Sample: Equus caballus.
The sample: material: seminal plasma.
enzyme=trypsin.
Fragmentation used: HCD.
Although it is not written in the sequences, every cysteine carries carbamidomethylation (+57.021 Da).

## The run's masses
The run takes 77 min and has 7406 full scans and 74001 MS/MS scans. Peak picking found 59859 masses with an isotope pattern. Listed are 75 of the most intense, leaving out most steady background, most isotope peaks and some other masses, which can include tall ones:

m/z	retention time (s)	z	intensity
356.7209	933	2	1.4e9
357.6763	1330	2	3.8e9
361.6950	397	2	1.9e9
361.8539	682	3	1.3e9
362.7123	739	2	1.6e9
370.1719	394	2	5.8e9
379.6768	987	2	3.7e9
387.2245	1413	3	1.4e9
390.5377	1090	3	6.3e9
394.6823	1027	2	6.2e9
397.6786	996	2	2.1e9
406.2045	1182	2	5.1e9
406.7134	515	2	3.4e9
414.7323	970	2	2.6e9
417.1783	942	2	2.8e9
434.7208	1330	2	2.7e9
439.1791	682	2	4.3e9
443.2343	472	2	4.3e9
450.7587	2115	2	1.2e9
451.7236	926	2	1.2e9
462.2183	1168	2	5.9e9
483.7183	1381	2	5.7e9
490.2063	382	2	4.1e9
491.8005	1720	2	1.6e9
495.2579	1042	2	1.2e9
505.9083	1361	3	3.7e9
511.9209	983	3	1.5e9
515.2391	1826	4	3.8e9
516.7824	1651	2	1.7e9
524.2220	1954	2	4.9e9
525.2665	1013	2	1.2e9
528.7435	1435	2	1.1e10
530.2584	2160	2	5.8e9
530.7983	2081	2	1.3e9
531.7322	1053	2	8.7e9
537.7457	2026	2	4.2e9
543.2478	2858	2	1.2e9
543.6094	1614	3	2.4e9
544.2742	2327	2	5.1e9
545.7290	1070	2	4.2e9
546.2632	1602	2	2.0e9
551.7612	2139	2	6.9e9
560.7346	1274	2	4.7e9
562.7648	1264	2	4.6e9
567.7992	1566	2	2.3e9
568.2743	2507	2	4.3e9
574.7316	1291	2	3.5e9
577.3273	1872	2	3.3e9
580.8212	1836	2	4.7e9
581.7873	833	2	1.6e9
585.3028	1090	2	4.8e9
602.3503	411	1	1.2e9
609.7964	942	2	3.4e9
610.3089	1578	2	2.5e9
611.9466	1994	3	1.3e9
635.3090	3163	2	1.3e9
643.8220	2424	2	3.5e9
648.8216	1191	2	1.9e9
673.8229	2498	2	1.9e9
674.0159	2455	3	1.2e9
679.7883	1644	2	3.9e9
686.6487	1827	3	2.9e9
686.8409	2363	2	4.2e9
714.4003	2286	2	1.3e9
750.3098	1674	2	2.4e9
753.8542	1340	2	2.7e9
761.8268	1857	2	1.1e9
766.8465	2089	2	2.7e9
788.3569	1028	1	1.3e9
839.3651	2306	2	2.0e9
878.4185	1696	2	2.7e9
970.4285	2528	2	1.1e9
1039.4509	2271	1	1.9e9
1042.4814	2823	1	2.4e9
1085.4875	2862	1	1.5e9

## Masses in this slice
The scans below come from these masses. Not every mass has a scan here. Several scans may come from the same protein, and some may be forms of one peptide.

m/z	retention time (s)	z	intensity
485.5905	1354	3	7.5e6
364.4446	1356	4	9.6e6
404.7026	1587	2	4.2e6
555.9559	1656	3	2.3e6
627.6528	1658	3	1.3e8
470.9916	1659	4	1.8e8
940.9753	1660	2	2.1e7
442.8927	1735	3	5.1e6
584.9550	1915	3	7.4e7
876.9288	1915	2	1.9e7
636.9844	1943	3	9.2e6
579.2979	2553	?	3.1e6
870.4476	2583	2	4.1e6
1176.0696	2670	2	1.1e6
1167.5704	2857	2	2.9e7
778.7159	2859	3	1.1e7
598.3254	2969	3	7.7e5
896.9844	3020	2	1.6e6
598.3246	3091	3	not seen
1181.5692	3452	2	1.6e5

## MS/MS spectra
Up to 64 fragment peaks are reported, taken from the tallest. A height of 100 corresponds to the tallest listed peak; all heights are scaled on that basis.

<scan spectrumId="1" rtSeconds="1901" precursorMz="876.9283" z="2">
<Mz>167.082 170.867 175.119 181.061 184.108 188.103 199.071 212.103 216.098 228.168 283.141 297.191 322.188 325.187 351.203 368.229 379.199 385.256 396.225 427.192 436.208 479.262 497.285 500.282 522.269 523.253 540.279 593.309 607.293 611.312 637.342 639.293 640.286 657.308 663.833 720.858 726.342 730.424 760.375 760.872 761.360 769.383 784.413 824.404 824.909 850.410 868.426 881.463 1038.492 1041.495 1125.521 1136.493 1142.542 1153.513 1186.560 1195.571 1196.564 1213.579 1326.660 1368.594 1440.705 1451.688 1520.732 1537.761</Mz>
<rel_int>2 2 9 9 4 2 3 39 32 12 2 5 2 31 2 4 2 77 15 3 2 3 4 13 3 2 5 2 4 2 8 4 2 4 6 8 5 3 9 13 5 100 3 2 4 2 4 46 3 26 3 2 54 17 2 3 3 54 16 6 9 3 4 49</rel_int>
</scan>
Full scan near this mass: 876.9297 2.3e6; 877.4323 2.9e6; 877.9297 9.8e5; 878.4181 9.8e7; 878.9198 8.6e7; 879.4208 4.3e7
Assigned peaks: {"y1": 175.119, "internal PN-CO": 184.108, "a2": 188.103, "b2-NH3": 199.071, "internal PN": 212.103, "b2": 216.098, "internal PNL": 325.187, "y3-NH3": 368.229, "y3": 385.256, "internal PNLA": 396.225, "b4": 427.192, "y4": 500.282, "b5-H2O": 522.269, "b5-NH3": 523.253, "b5": 540.279, "b6-H2O": 593.309, "y10²⁺": 607.293, "b6": 611.312, "y5": 637.342, "y11²⁺": 663.833, "y12²⁺": 720.858, "y13-H2O²⁺": 760.375, "y13-NH3²⁺": 760.872, "y13²⁺": 769.383, "y6": 784.413, "y14-H2O²⁺": 824.404, "y14-H2O²⁺ isotope": 824.909, "y7": 881.463, "y8": 1041.495, "y9-NH3": 1125.521, "y9": 1142.542, "y10-H2O": 1195.571, "y10": 1213.579, "y11": 1326.660, "b12": 1368.594, "y12": 1440.705, "y13-NH3": 1520.732, "y13": 1537.761}
Call: SQPNLATCPFHDPLR
Match confidence: confident, 99%
From: Cystatin C (CST3, A0A3Q2I5T2)

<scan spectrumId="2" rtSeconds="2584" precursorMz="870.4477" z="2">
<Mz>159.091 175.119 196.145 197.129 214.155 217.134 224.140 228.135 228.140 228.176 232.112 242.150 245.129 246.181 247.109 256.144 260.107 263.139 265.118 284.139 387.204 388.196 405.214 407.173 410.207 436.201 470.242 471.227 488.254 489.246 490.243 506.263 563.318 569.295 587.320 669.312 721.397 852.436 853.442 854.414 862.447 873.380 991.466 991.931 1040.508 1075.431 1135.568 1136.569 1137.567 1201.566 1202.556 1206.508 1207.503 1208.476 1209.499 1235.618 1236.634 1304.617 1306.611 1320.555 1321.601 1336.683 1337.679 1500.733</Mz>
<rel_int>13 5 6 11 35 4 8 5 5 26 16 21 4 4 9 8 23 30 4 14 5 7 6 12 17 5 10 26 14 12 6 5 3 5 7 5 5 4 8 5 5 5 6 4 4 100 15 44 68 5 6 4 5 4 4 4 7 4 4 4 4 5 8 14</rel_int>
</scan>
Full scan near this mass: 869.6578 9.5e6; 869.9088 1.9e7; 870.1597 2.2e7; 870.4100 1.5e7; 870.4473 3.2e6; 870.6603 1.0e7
Assigned peaks: {"imm(W)": 159.091, "a2": 214.155, "b2-H2O": 224.140, "b2": 242.150, "y2": 246.181, "b3-H2O": 387.204, "b3": 405.214, "b4-H2O": 488.254, "b4": 506.263, "y5": 563.318, "b5-H2O": 587.320, "y7": 721.397, "y8": 852.436, "y10": 1135.568}
Call: QIYTVPWMGTMSVVK
Match confidence: confident, 99%
From: Cystatin C (CST3, A0A3Q2I5T2)

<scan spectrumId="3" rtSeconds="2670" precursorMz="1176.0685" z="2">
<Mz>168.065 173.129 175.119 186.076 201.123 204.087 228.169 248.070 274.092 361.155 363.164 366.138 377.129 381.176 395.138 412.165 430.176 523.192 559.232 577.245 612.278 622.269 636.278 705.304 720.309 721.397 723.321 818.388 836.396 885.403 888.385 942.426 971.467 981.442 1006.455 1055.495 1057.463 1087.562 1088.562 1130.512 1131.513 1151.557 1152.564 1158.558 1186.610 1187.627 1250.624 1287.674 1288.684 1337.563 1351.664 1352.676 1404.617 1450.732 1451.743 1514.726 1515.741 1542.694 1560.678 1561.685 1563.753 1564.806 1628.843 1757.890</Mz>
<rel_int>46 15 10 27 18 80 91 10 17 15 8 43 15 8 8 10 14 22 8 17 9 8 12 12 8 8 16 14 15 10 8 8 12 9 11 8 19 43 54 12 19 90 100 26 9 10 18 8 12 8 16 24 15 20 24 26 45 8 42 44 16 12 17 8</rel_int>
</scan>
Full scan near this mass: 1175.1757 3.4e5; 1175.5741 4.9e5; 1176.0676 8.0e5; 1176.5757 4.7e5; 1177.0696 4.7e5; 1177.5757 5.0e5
Assigned peaks: {"a2": 173.129, "b2": 201.123, "y2-H2O": 228.169, "b3": 361.155, "internal SFQ": 363.164, "internal CSF-H2O": 377.129, "internal CSF": 395.138, "b4-H2O": 430.176, "b5-H2O": 577.245, "b6-H2O": 705.304, "y7": 721.397, "b6": 723.321, "b7-H2O": 818.388, "b7": 836.396, "b8-H2O": 981.442, "y10-CH4SO": 1087.562, "y10-CH4SO isotope": 1088.562, "y10": 1151.557, "y10 isotope": 1152.564, "y11": 1250.624, "y12-CH4SO": 1287.674, "y12-CH4SO isotope": 1288.684, "y12": 1351.664, "y12 isotope": 1352.676, "y13-CH4SO": 1450.732, "y13-CH4SO isotope": 1451.743, "y13": 1514.726, "y13 isotope": 1515.741}
Call: TVCSFQIYTVPWM[Oxidation]GTMSVVK selected as M+1
Match confidence: leaning, 75%
Runners-up: TVCSFQIYTVPWMGTM[Oxidation]SVVK selected as M+1, doubtful, 5%; TVCSFQIYTVPW[Oxidation]MGTMSVVK selected as M+1, doubtful, 5%
From: Cystatin C (CST3, A0A3Q2I5T2)

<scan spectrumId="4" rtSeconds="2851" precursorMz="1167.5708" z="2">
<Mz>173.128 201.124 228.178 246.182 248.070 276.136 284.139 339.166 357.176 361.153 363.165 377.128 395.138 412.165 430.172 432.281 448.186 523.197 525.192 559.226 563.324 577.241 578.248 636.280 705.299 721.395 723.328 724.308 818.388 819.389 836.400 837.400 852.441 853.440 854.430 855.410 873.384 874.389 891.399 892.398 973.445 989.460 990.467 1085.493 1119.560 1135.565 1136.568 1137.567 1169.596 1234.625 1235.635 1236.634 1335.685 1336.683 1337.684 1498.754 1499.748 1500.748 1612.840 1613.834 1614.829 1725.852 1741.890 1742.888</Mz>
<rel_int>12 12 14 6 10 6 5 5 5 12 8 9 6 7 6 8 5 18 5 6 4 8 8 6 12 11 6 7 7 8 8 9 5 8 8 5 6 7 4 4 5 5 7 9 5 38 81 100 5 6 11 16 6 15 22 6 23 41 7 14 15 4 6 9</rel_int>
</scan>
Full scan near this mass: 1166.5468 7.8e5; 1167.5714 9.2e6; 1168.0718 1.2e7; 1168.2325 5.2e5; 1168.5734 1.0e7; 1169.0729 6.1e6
Compared with scan 2, the neutral mass is about 594.25 Da heavier. Shared peaks include that scan's y2, y5, y7, y8 and y10. Shifted by that mass: scan 2's b2 to 836.400 (b7 here).
Assigned peaks: {"a2": 173.128, "b2": 201.124, "y2": 246.182, "b3": 361.153, "internal SFQ": 363.165, "internal CSF-H2O": 377.128, "internal CSF": 395.138, "b4-H2O": 430.172, "y4": 432.281, "b4": 448.186, "internal CSFQ": 523.197, "y5": 563.324, "b5-H2O": 577.241, "b6-H2O": 705.299, "y7": 721.395, "b7-H2O": 818.388, "b7": 836.400, "y8": 852.441, "y10": 1135.565, "y11": 1234.625, "y12": 1335.685, "y13": 1498.754}
Call: TVCSFQIYTVPWMGTMSVVK
Match confidence: confident, 99%
From: Cystatin C (CST3, A0A3Q2I5T2)

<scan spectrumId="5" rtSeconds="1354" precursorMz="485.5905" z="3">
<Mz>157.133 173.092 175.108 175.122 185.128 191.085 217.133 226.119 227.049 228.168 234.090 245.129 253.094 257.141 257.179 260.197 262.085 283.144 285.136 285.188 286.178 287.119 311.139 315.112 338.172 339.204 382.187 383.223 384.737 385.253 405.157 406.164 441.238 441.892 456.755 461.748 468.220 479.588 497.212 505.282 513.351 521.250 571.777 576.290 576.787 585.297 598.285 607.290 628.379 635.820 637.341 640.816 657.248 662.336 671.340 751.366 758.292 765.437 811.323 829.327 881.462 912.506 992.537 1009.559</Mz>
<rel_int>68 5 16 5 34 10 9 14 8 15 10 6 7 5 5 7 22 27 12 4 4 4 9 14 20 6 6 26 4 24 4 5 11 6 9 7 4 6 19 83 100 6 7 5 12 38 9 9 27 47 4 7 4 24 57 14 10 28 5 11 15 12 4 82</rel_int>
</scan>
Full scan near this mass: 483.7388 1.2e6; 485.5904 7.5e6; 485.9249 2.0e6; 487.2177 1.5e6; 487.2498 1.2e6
Assigned peaks: {"a2": 157.133, "internal AT": 173.092, "b2": 185.128, "internal PF-CO": 217.133, "internal TC-CO": 234.090, "internal PF": 245.129, "internal HD": 253.094, "internal FH-CO": 257.141, "y4²⁺": 257.179, "internal TC": 262.085, "internal FH": 285.136, "b3": 286.178, "internal PFH": 382.187, "y6²⁺": 383.223, "internal CPF": 405.157, "y7²⁺": 456.755, "p-H2O³⁺": 479.588, "internal PFHD": 497.212, "y8²⁺": 505.282, "y4": 513.351, "y9-H2O²⁺": 576.290, "y9²⁺": 585.297, "y5": 628.379, "y10²⁺": 635.820, "y11-H2O²⁺": 662.336, "y11²⁺": 671.340, "y6": 765.437, "y7": 912.506, "y8-NH3": 992.537, "y8": 1009.559}
Call: LATCPFHDPLRK
Match confidence: confident, 99%
From: Cystatin C (CST3, A0A3Q2I5T2)

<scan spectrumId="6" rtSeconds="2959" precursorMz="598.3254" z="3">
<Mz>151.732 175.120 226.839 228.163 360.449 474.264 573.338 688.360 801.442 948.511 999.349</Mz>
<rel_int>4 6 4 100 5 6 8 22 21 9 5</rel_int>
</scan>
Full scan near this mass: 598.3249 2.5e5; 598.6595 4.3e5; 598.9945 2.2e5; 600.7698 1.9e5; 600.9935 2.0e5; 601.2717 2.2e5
Assigned peaks: {"y1": 175.120, "y4": 474.264, "y5": 573.338, "y6": 688.360, "y7": 801.442, "y8": 948.511}
Call: QVVAGLNYFLDVEIGR
Match confidence: fairly confident, 90%
From: Cystatin C (CST3, A0A3Q2I5T2)

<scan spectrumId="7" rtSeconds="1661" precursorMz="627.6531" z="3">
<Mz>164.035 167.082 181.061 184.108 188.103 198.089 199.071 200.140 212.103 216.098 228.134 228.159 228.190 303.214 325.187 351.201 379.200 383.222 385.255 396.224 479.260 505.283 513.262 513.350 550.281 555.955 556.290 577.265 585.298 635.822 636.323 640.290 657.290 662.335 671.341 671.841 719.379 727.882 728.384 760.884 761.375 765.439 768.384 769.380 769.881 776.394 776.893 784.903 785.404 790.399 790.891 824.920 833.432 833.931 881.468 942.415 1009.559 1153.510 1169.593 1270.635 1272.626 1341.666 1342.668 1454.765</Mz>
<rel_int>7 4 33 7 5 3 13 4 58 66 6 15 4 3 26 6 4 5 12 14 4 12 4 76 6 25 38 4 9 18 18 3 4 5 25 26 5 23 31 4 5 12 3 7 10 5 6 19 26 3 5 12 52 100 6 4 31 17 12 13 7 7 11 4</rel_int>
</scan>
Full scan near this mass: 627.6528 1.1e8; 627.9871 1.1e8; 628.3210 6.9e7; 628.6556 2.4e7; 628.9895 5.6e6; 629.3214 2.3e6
Relative to scan 1, the neutral mass is about 128.10 Da heavier. Shared peaks include scan 1's b2. Shifted by that mass: scan 1's y1 to 303.214 (y2 here), y3 to 513.350 (y4 here), y5 to 765.439 (y6 here), y7 to 1009.559 (y8 here), y8 to 1169.593 (y9 here).
Assigned peaks: {"internal PN-CO": 184.108, "a2": 188.103, "b2-H2O": 198.089, "b2-NH3": 199.071, "y3-NH3²⁺": 200.140, "internal PN": 212.103, "b2": 216.098, "internal NL": 228.134, "y2": 303.214, "internal PNL": 325.187, "y6²⁺": 383.222, "internal PNLA": 396.224, "y8²⁺": 505.283, "y4": 513.350, "y14³⁺": 555.955, "y14³⁺ isotope": 556.290, "y9²⁺": 585.298, "y10²⁺": 635.822, "y10²⁺ isotope": 636.323, "y11-H2O²⁺": 662.335, "y11²⁺": 671.341, "y11²⁺ isotope": 671.841, "y12²⁺": 727.882, "y12²⁺ isotope": 728.384, "y6": 765.439, "y13-NH3²⁺": 776.394, "y13-NH3²⁺ isotope": 776.893, "y13²⁺": 784.903, "y13²⁺ isotope": 785.404, "y14-NH3²⁺": 824.920, "y14²⁺": 833.432, "y14²⁺ isotope": 833.931, "y8": 1009.559, "y9": 1169.593, "y10": 1270.635, "y11": 1341.666, "y12": 1454.765}
Call: SQPNLATCPFHDPLRK
Match confidence: confident, 99%
From: Cystatin C (CST3, A0A3Q2I5T2)

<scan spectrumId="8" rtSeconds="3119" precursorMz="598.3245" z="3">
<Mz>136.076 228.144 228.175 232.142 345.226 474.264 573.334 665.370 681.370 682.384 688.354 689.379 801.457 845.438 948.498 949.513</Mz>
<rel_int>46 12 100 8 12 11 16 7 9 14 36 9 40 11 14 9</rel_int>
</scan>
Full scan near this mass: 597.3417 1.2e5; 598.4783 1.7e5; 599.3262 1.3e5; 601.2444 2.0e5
The same precursor as scan 6, but 3 min later. Shared peaks include that scan's y4, y5, y6, y7 and y8.
Assigned peaks: {"imm(Y)": 136.076, "y2": 232.142, "y3": 345.226, "y4": 474.264, "y5": 573.334, "b7-NH3": 665.370, "b7": 682.384, "y6": 688.354, "y7": 801.457, "b8": 845.438, "y8": 948.498}
Call: QVVAGLNYFLDVEIGR
Match confidence: confident, 99%
From: Cystatin C (CST3, A0A3Q2I5T2)

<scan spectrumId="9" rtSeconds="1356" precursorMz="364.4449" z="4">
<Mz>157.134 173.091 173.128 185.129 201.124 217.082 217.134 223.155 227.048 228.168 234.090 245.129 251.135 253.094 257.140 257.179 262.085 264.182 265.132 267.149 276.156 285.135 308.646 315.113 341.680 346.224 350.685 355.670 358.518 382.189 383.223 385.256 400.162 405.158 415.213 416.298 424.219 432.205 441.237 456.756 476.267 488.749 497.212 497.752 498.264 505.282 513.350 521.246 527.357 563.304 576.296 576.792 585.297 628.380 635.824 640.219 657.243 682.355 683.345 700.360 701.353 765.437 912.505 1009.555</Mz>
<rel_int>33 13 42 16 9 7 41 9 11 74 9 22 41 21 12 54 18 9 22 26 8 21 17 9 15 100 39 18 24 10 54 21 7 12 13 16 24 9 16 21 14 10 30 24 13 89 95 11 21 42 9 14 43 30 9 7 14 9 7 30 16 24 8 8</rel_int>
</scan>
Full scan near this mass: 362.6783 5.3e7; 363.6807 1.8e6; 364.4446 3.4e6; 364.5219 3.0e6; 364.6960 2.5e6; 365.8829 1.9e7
Same neutral mass as scan 5, at another charge and at about the same time. Shared peaks include scan 5's y6, y6²⁺, y7, y7²⁺, y8, y8²⁺, y9²⁺ and y10²⁺.
Assigned peaks: {"a2": 157.134, "b2": 185.129, "y4²⁺": 257.179, "internal PFH": 382.189, "y6²⁺": 383.223, "internal FHD": 400.162, "internal CPF": 405.158, "y3": 416.298, "y10³⁺": 424.219, "y7²⁺": 456.756, "internal PFHD": 497.212, "y8²⁺": 505.282, "y4": 513.350, "y9-H2O²⁺": 576.296, "y9-NH3²⁺": 576.792, "y9²⁺": 585.297, "y5": 628.380, "y10²⁺": 635.824, "y6": 765.437, "y7": 912.505, "y8": 1009.555}
Call: LATCPFHDPLRK
Match confidence: confident, 99%
From: Cystatin C (CST3, A0A3Q2I5T2)

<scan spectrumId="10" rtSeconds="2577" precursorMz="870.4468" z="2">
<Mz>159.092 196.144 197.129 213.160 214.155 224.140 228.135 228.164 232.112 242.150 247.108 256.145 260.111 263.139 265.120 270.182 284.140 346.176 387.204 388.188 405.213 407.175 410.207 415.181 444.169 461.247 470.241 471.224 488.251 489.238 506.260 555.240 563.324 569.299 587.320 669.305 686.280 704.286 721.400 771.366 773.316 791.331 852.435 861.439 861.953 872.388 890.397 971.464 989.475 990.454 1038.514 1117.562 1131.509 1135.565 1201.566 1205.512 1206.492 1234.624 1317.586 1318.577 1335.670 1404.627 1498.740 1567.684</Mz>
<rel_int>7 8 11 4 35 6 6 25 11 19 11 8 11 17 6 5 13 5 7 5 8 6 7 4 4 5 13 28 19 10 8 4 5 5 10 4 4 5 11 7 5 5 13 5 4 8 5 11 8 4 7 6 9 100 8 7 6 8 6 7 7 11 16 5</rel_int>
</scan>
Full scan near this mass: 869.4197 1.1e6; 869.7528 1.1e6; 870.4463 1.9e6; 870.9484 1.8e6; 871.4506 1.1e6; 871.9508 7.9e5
The same precursor as scan 2 and at about the same time. Recurring here: that scan's b2, b3, b4, y5, y7, y8 and y10.
Assigned peaks: {"imm(W)": 159.092, "internal VP": 197.129, "a2": 214.155, "b2-H2O": 224.140, "b2": 242.150, "internal YT-H2O": 247.108, "internal PW-CO": 256.145, "internal YT": 265.120, "internal PW": 284.140, "b3-H2O": 387.204, "b3-NH3": 388.188, "b3": 405.213, "internal PWM": 415.181, "b4-H2O": 488.251, "b4-NH3": 489.238, "b4": 506.260, "y5": 563.324, "b5-H2O": 587.320, "internal PWMGTM": 704.286, "y7": 721.400, "y8": 852.435, "p-H2O²⁺": 861.439, "y9": 1038.514, "y10-H2O": 1117.562, "y10": 1135.565, "y11": 1234.624, "y12": 1335.670, "y13": 1498.740}
Call: QIYTVPWMGTMSVVK
Match confidence: confident, 99%
From: Cystatin C (CST3, A0A3Q2I5T2)

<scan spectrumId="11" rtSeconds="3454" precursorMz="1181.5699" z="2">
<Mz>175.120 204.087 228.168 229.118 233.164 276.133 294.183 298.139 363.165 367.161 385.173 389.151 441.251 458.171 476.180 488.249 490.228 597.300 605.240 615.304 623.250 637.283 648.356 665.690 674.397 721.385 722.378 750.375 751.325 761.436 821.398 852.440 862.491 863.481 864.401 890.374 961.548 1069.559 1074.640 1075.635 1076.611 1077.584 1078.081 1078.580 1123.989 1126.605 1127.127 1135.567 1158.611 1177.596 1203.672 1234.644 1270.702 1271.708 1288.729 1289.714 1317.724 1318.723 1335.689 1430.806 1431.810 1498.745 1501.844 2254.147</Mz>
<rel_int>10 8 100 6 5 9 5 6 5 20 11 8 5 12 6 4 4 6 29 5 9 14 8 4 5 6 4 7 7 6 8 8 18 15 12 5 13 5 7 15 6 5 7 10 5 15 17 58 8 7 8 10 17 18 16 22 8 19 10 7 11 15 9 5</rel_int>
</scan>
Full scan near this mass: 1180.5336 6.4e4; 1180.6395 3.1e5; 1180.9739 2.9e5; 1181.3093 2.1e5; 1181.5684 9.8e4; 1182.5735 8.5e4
Compared with scan 4, the neutral mass is about 28.00 Da heavier. Recurring here: scan 4's y7, y8, y10, y11, y12 and y13. Shifted by that mass: scan 4's b2 to 229.118, b3 to 389.151, b4 to 476.180, b7 to 864.401.
Assigned peaks: {"b2": 229.118, "internal SFQ": 363.165, "b3": 389.151, "b4-H2O": 458.171, "b4": 476.180, "b5-H2O": 605.240, "b5": 623.250, "y7": 721.385, "y8": 852.440, "b7": 864.401, "y10": 1135.567, "y11": 1234.644, "y12": 1335.689, "y13": 1498.745}
Call: [Formyl]-TVCSFQIYTVPWMGTMSVVK
Match confidence: fairly confident, 85%
From: Cystatin C (CST3, A0A3Q2I5T2)

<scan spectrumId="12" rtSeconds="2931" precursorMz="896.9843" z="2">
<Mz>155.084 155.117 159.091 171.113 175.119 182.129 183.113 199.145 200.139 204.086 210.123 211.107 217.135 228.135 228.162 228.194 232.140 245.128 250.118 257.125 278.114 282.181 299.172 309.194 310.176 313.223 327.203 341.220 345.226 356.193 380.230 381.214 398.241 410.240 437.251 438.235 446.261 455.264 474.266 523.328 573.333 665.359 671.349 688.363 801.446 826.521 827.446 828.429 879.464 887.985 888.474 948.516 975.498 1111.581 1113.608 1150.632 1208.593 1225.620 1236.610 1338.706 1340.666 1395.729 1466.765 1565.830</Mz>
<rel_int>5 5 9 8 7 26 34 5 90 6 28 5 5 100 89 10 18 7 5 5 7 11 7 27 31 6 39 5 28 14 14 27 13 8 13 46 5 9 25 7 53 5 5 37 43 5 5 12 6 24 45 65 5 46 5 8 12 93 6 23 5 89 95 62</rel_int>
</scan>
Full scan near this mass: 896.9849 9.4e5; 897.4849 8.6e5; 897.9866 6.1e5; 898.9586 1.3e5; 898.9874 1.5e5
Same neutral mass as scan 6, in a different charge state and at about the same time. Recurring here: scan 6's y1, y4, y5, y6, y7 and y8.
Assigned peaks: {"internal VA": 171.113, "y1": 175.119, "internal VV": 199.145, "a2": 200.139, "b2-H2O": 210.123, "b2-NH3": 211.107, "b2": 228.135, "y2": 232.140, "internal NY-CO": 250.118, "internal NY": 278.114, "b3-H2O": 309.194, "b3-NH3": 310.176, "b3": 327.203, "internal VAGL": 341.220, "y3": 345.226, "internal AGLN": 356.193, "b4-H2O": 380.230, "b4-NH3": 381.214, "b4": 398.241, "b5-H2O": 437.251, "b5-NH3": 438.235, "b5": 455.264, "y4": 474.266, "y5": 573.333, "b7-NH3": 665.359, "y6": 688.363, "y7": 801.446, "b8-H2O": 827.446, "b8-NH3": 828.429, "p-H2O²⁺": 887.985, "p-NH3²⁺": 888.474, "y8": 948.516, "b9-NH3": 975.498, "y9": 1111.581, "y10-NH3": 1208.593, "y10": 1225.620, "y11": 1338.706, "y12": 1395.729, "y13": 1466.765, "y14": 1565.830}
Call: QVVAGLNYFLDVEIGR
Match confidence: confident, 99%
From: Cystatin C (CST3, A0A3Q2I5T2)

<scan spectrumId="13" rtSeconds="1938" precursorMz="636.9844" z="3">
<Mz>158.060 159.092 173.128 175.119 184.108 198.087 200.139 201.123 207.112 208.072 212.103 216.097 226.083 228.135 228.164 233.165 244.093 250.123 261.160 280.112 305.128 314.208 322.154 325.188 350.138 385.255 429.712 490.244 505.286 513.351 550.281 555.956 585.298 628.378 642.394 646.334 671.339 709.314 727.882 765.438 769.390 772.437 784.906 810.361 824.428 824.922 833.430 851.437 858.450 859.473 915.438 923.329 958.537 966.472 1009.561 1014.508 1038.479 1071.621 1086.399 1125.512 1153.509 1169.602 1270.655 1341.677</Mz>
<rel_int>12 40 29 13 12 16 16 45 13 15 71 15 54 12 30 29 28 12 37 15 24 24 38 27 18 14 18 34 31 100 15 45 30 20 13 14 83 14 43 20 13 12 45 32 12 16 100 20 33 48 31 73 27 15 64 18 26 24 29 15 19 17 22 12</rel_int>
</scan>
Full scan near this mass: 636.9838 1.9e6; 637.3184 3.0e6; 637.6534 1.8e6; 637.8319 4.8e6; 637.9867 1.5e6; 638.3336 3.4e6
Compared with scan 7, the neutral mass is about 27.99 Da heavier. Recurring here: scan 7's y9, y9²⁺, y11, y11²⁺, y12²⁺, y13²⁺, y14²⁺ and y14³⁺. Shifted by that mass: scan 7's b2 to 244.093.
Assigned peaks: {"y3-NH3²⁺": 200.139, "a2": 216.097, "b2-H2O": 226.083, "b2": 244.093, "internal PNL": 325.188, "y8²⁺": 505.286, "y4": 513.351, "y14³⁺": 555.956, "y9²⁺": 585.298, "y5": 628.378, "y11²⁺": 671.339, "y12²⁺": 727.882, "y6": 765.438, "y13²⁺": 784.906, "y14-H2O²⁺": 824.428, "y14-NH3²⁺": 824.922, "y14²⁺": 833.430, "y8": 1009.561, "y9": 1169.602, "y11": 1341.677}
Call: [Formyl]-SQPNLATCPFHDPLRK
Match confidence: leaning, 80%
Runners-up: S[Formyl]QPNLATCPFHDPLRK, doubtful, 10%
From: Cystatin C (CST3, A0A3Q2I5T2)

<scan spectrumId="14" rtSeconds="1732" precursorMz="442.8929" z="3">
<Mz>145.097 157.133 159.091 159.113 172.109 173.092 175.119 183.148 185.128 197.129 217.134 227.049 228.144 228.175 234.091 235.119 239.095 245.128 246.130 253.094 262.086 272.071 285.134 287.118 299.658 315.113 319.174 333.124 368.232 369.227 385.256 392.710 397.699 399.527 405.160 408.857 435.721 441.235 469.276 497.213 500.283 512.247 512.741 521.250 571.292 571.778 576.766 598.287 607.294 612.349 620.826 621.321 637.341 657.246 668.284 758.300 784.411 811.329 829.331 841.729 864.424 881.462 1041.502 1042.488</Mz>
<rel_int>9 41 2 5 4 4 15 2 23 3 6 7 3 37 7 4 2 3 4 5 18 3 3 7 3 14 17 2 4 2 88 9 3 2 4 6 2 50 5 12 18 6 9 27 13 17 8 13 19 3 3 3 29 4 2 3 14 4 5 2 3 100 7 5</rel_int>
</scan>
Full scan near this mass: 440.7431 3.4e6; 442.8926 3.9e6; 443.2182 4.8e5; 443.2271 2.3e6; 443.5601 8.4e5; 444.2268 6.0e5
Relative to scan 5, this peptide measures about 128.09 Da lighter. Shared peaks include scan 5's b2. Shifted by that mass, divided by the ion's charge: that scan's y4 to 385.256 (y3 here), y5 to 500.283 (y4 here), y6 to 637.341 (y5 here), y6²⁺ to 319.174 (y5²⁺ here), y7 to 784.411 (y6 here).
Assigned peaks: {"internal AT-CO": 145.097, "a2": 157.133, "internal AT": 173.092, "y1": 175.119, "b2": 185.128, "internal PF-CO": 217.134, "internal TC-CO": 234.091, "internal PF": 245.128, "internal HD": 253.094, "internal TC": 262.086, "internal FH": 285.134, "internal ATC-H2O": 315.113, "y5²⁺": 319.174, "internal ATC": 333.124, "y3-NH3": 368.232, "y3": 385.256, "y6²⁺": 392.710, "internal CPF": 405.160, "y7²⁺": 441.235, "internal PFHD": 497.213, "y4": 500.283, "y8-H2O²⁺": 512.247, "y8-NH3²⁺": 512.741, "y8²⁺": 521.250, "y9²⁺": 571.778, "y10-H2O²⁺": 598.287, "y10²⁺": 607.294, "y5": 637.341, "y6": 784.411, "y7": 881.462, "y8": 1041.502}
Call: LATCPFHDPLR
Match confidence: confident, 99%
From: Cystatin C (CST3, A0A3Q2I5T2)

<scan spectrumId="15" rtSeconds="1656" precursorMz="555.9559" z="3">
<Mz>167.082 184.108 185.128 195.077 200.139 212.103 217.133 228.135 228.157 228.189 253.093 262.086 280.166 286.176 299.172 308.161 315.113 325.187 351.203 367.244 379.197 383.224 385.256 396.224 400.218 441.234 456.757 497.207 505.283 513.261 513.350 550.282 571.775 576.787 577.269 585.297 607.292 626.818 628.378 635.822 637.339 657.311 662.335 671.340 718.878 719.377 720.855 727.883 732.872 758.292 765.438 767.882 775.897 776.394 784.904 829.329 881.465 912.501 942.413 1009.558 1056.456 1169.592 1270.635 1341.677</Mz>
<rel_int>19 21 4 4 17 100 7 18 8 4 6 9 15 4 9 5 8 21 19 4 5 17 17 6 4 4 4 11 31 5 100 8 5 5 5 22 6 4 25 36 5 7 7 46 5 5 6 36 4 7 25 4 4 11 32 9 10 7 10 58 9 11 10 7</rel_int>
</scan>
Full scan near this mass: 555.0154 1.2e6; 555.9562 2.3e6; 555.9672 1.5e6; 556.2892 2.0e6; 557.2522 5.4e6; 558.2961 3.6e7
Compared with scan 9, this peptide measures about 211.10 Da heavier. The peaks in common include scan 9's y6, y6²⁺, y7, y7²⁺, y8, y8²⁺, y9²⁺ and y10²⁺. Moved by the same mass: scan 9's b2 to 396.224 (b4 here).
Assigned peaks: {"a2": 184.108, "internal LA": 185.128, "b2-NH3": 195.077, "y3-NH3²⁺": 200.139, "b2": 212.103, "internal NL": 228.135, "internal HD": 253.093, "internal TC": 262.086, "internal LAT": 286.176, "internal NLA": 299.172, "b3-NH3": 308.161, "b3": 325.187, "internal PLR": 367.244, "b4-NH3": 379.197, "y6²⁺": 383.224, "b4": 396.224, "internal NLAT": 400.218, "y7²⁺": 456.757, "y8²⁺": 505.283, "y4": 513.350, "p-NH3³⁺": 550.282, "y9-NH3²⁺": 576.787, "y9²⁺": 585.297, "y10-H2O²⁺": 626.818, "y5": 628.378, "y10²⁺": 635.822, "y11-H2O²⁺": 662.335, "y11²⁺": 671.340, "y12-H2O²⁺": 718.878, "y12-H2O²⁺ isotope": 719.377, "y12²⁺": 727.883, "y6": 765.438, "y13-H2O²⁺": 775.897, "y13-NH3²⁺": 776.394, "y13²⁺": 784.904, "y7": 912.501, "y8": 1009.558, "y9": 1169.592, "y10": 1270.635, "y11": 1341.677}
Call: PNLATCPFHDPLRK
Match confidence: confident, 99%
From: Cystatin C (CST3, A0A3Q2I5T2)

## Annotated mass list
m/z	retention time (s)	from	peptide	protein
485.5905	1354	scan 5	LATCPFHDPLRK	CST3
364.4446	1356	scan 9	LATCPFHDPLRK	CST3
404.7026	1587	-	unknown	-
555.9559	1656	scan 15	PNLATCPFHDPLRK	CST3
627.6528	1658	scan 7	SQPNLATCPFHDPLRK	CST3
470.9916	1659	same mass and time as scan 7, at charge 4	SQPNLATCPFHDPLRK	CST3
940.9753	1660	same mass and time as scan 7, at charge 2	SQPNLATCPFHDPLRK	CST3
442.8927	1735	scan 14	LATCPFHDPLR	CST3
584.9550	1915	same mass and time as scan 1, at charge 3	SQPNLATCPFHDPLR	CST3
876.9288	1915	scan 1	SQPNLATCPFHDPLR	CST3
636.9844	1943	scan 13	[Formyl]-SQPNLATCPFHDPLRK (site uncertain)	CST3
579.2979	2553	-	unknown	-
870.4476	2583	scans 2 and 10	QIYTVPWMGTMSVVK	CST3
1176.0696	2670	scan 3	TVCSFQIYTVPWM[Oxidation]GTMSVVK selected as M+1 (site uncertain)	CST3
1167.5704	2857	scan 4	TVCSFQIYTVPWMGTMSVVK	CST3
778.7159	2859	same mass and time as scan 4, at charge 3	TVCSFQIYTVPWMGTMSVVK	CST3
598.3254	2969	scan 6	QVVAGLNYFLDVEIGR	CST3
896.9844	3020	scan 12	QVVAGLNYFLDVEIGR	CST3
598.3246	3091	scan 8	QVVAGLNYFLDVEIGR	CST3
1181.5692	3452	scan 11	[Formyl]-TVCSFQIYTVPWMGTMSVVK	CST3

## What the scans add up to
- Scans 1, 2, 3, 4, 5, 6, 7, 8, 9, 10, 11, 12, 13, 14 and 15: 8 peptides of Cystatin C (CST3, A0A3Q2I5T2). These scans cover residues 80-95 and 101-136 of its 142 residues.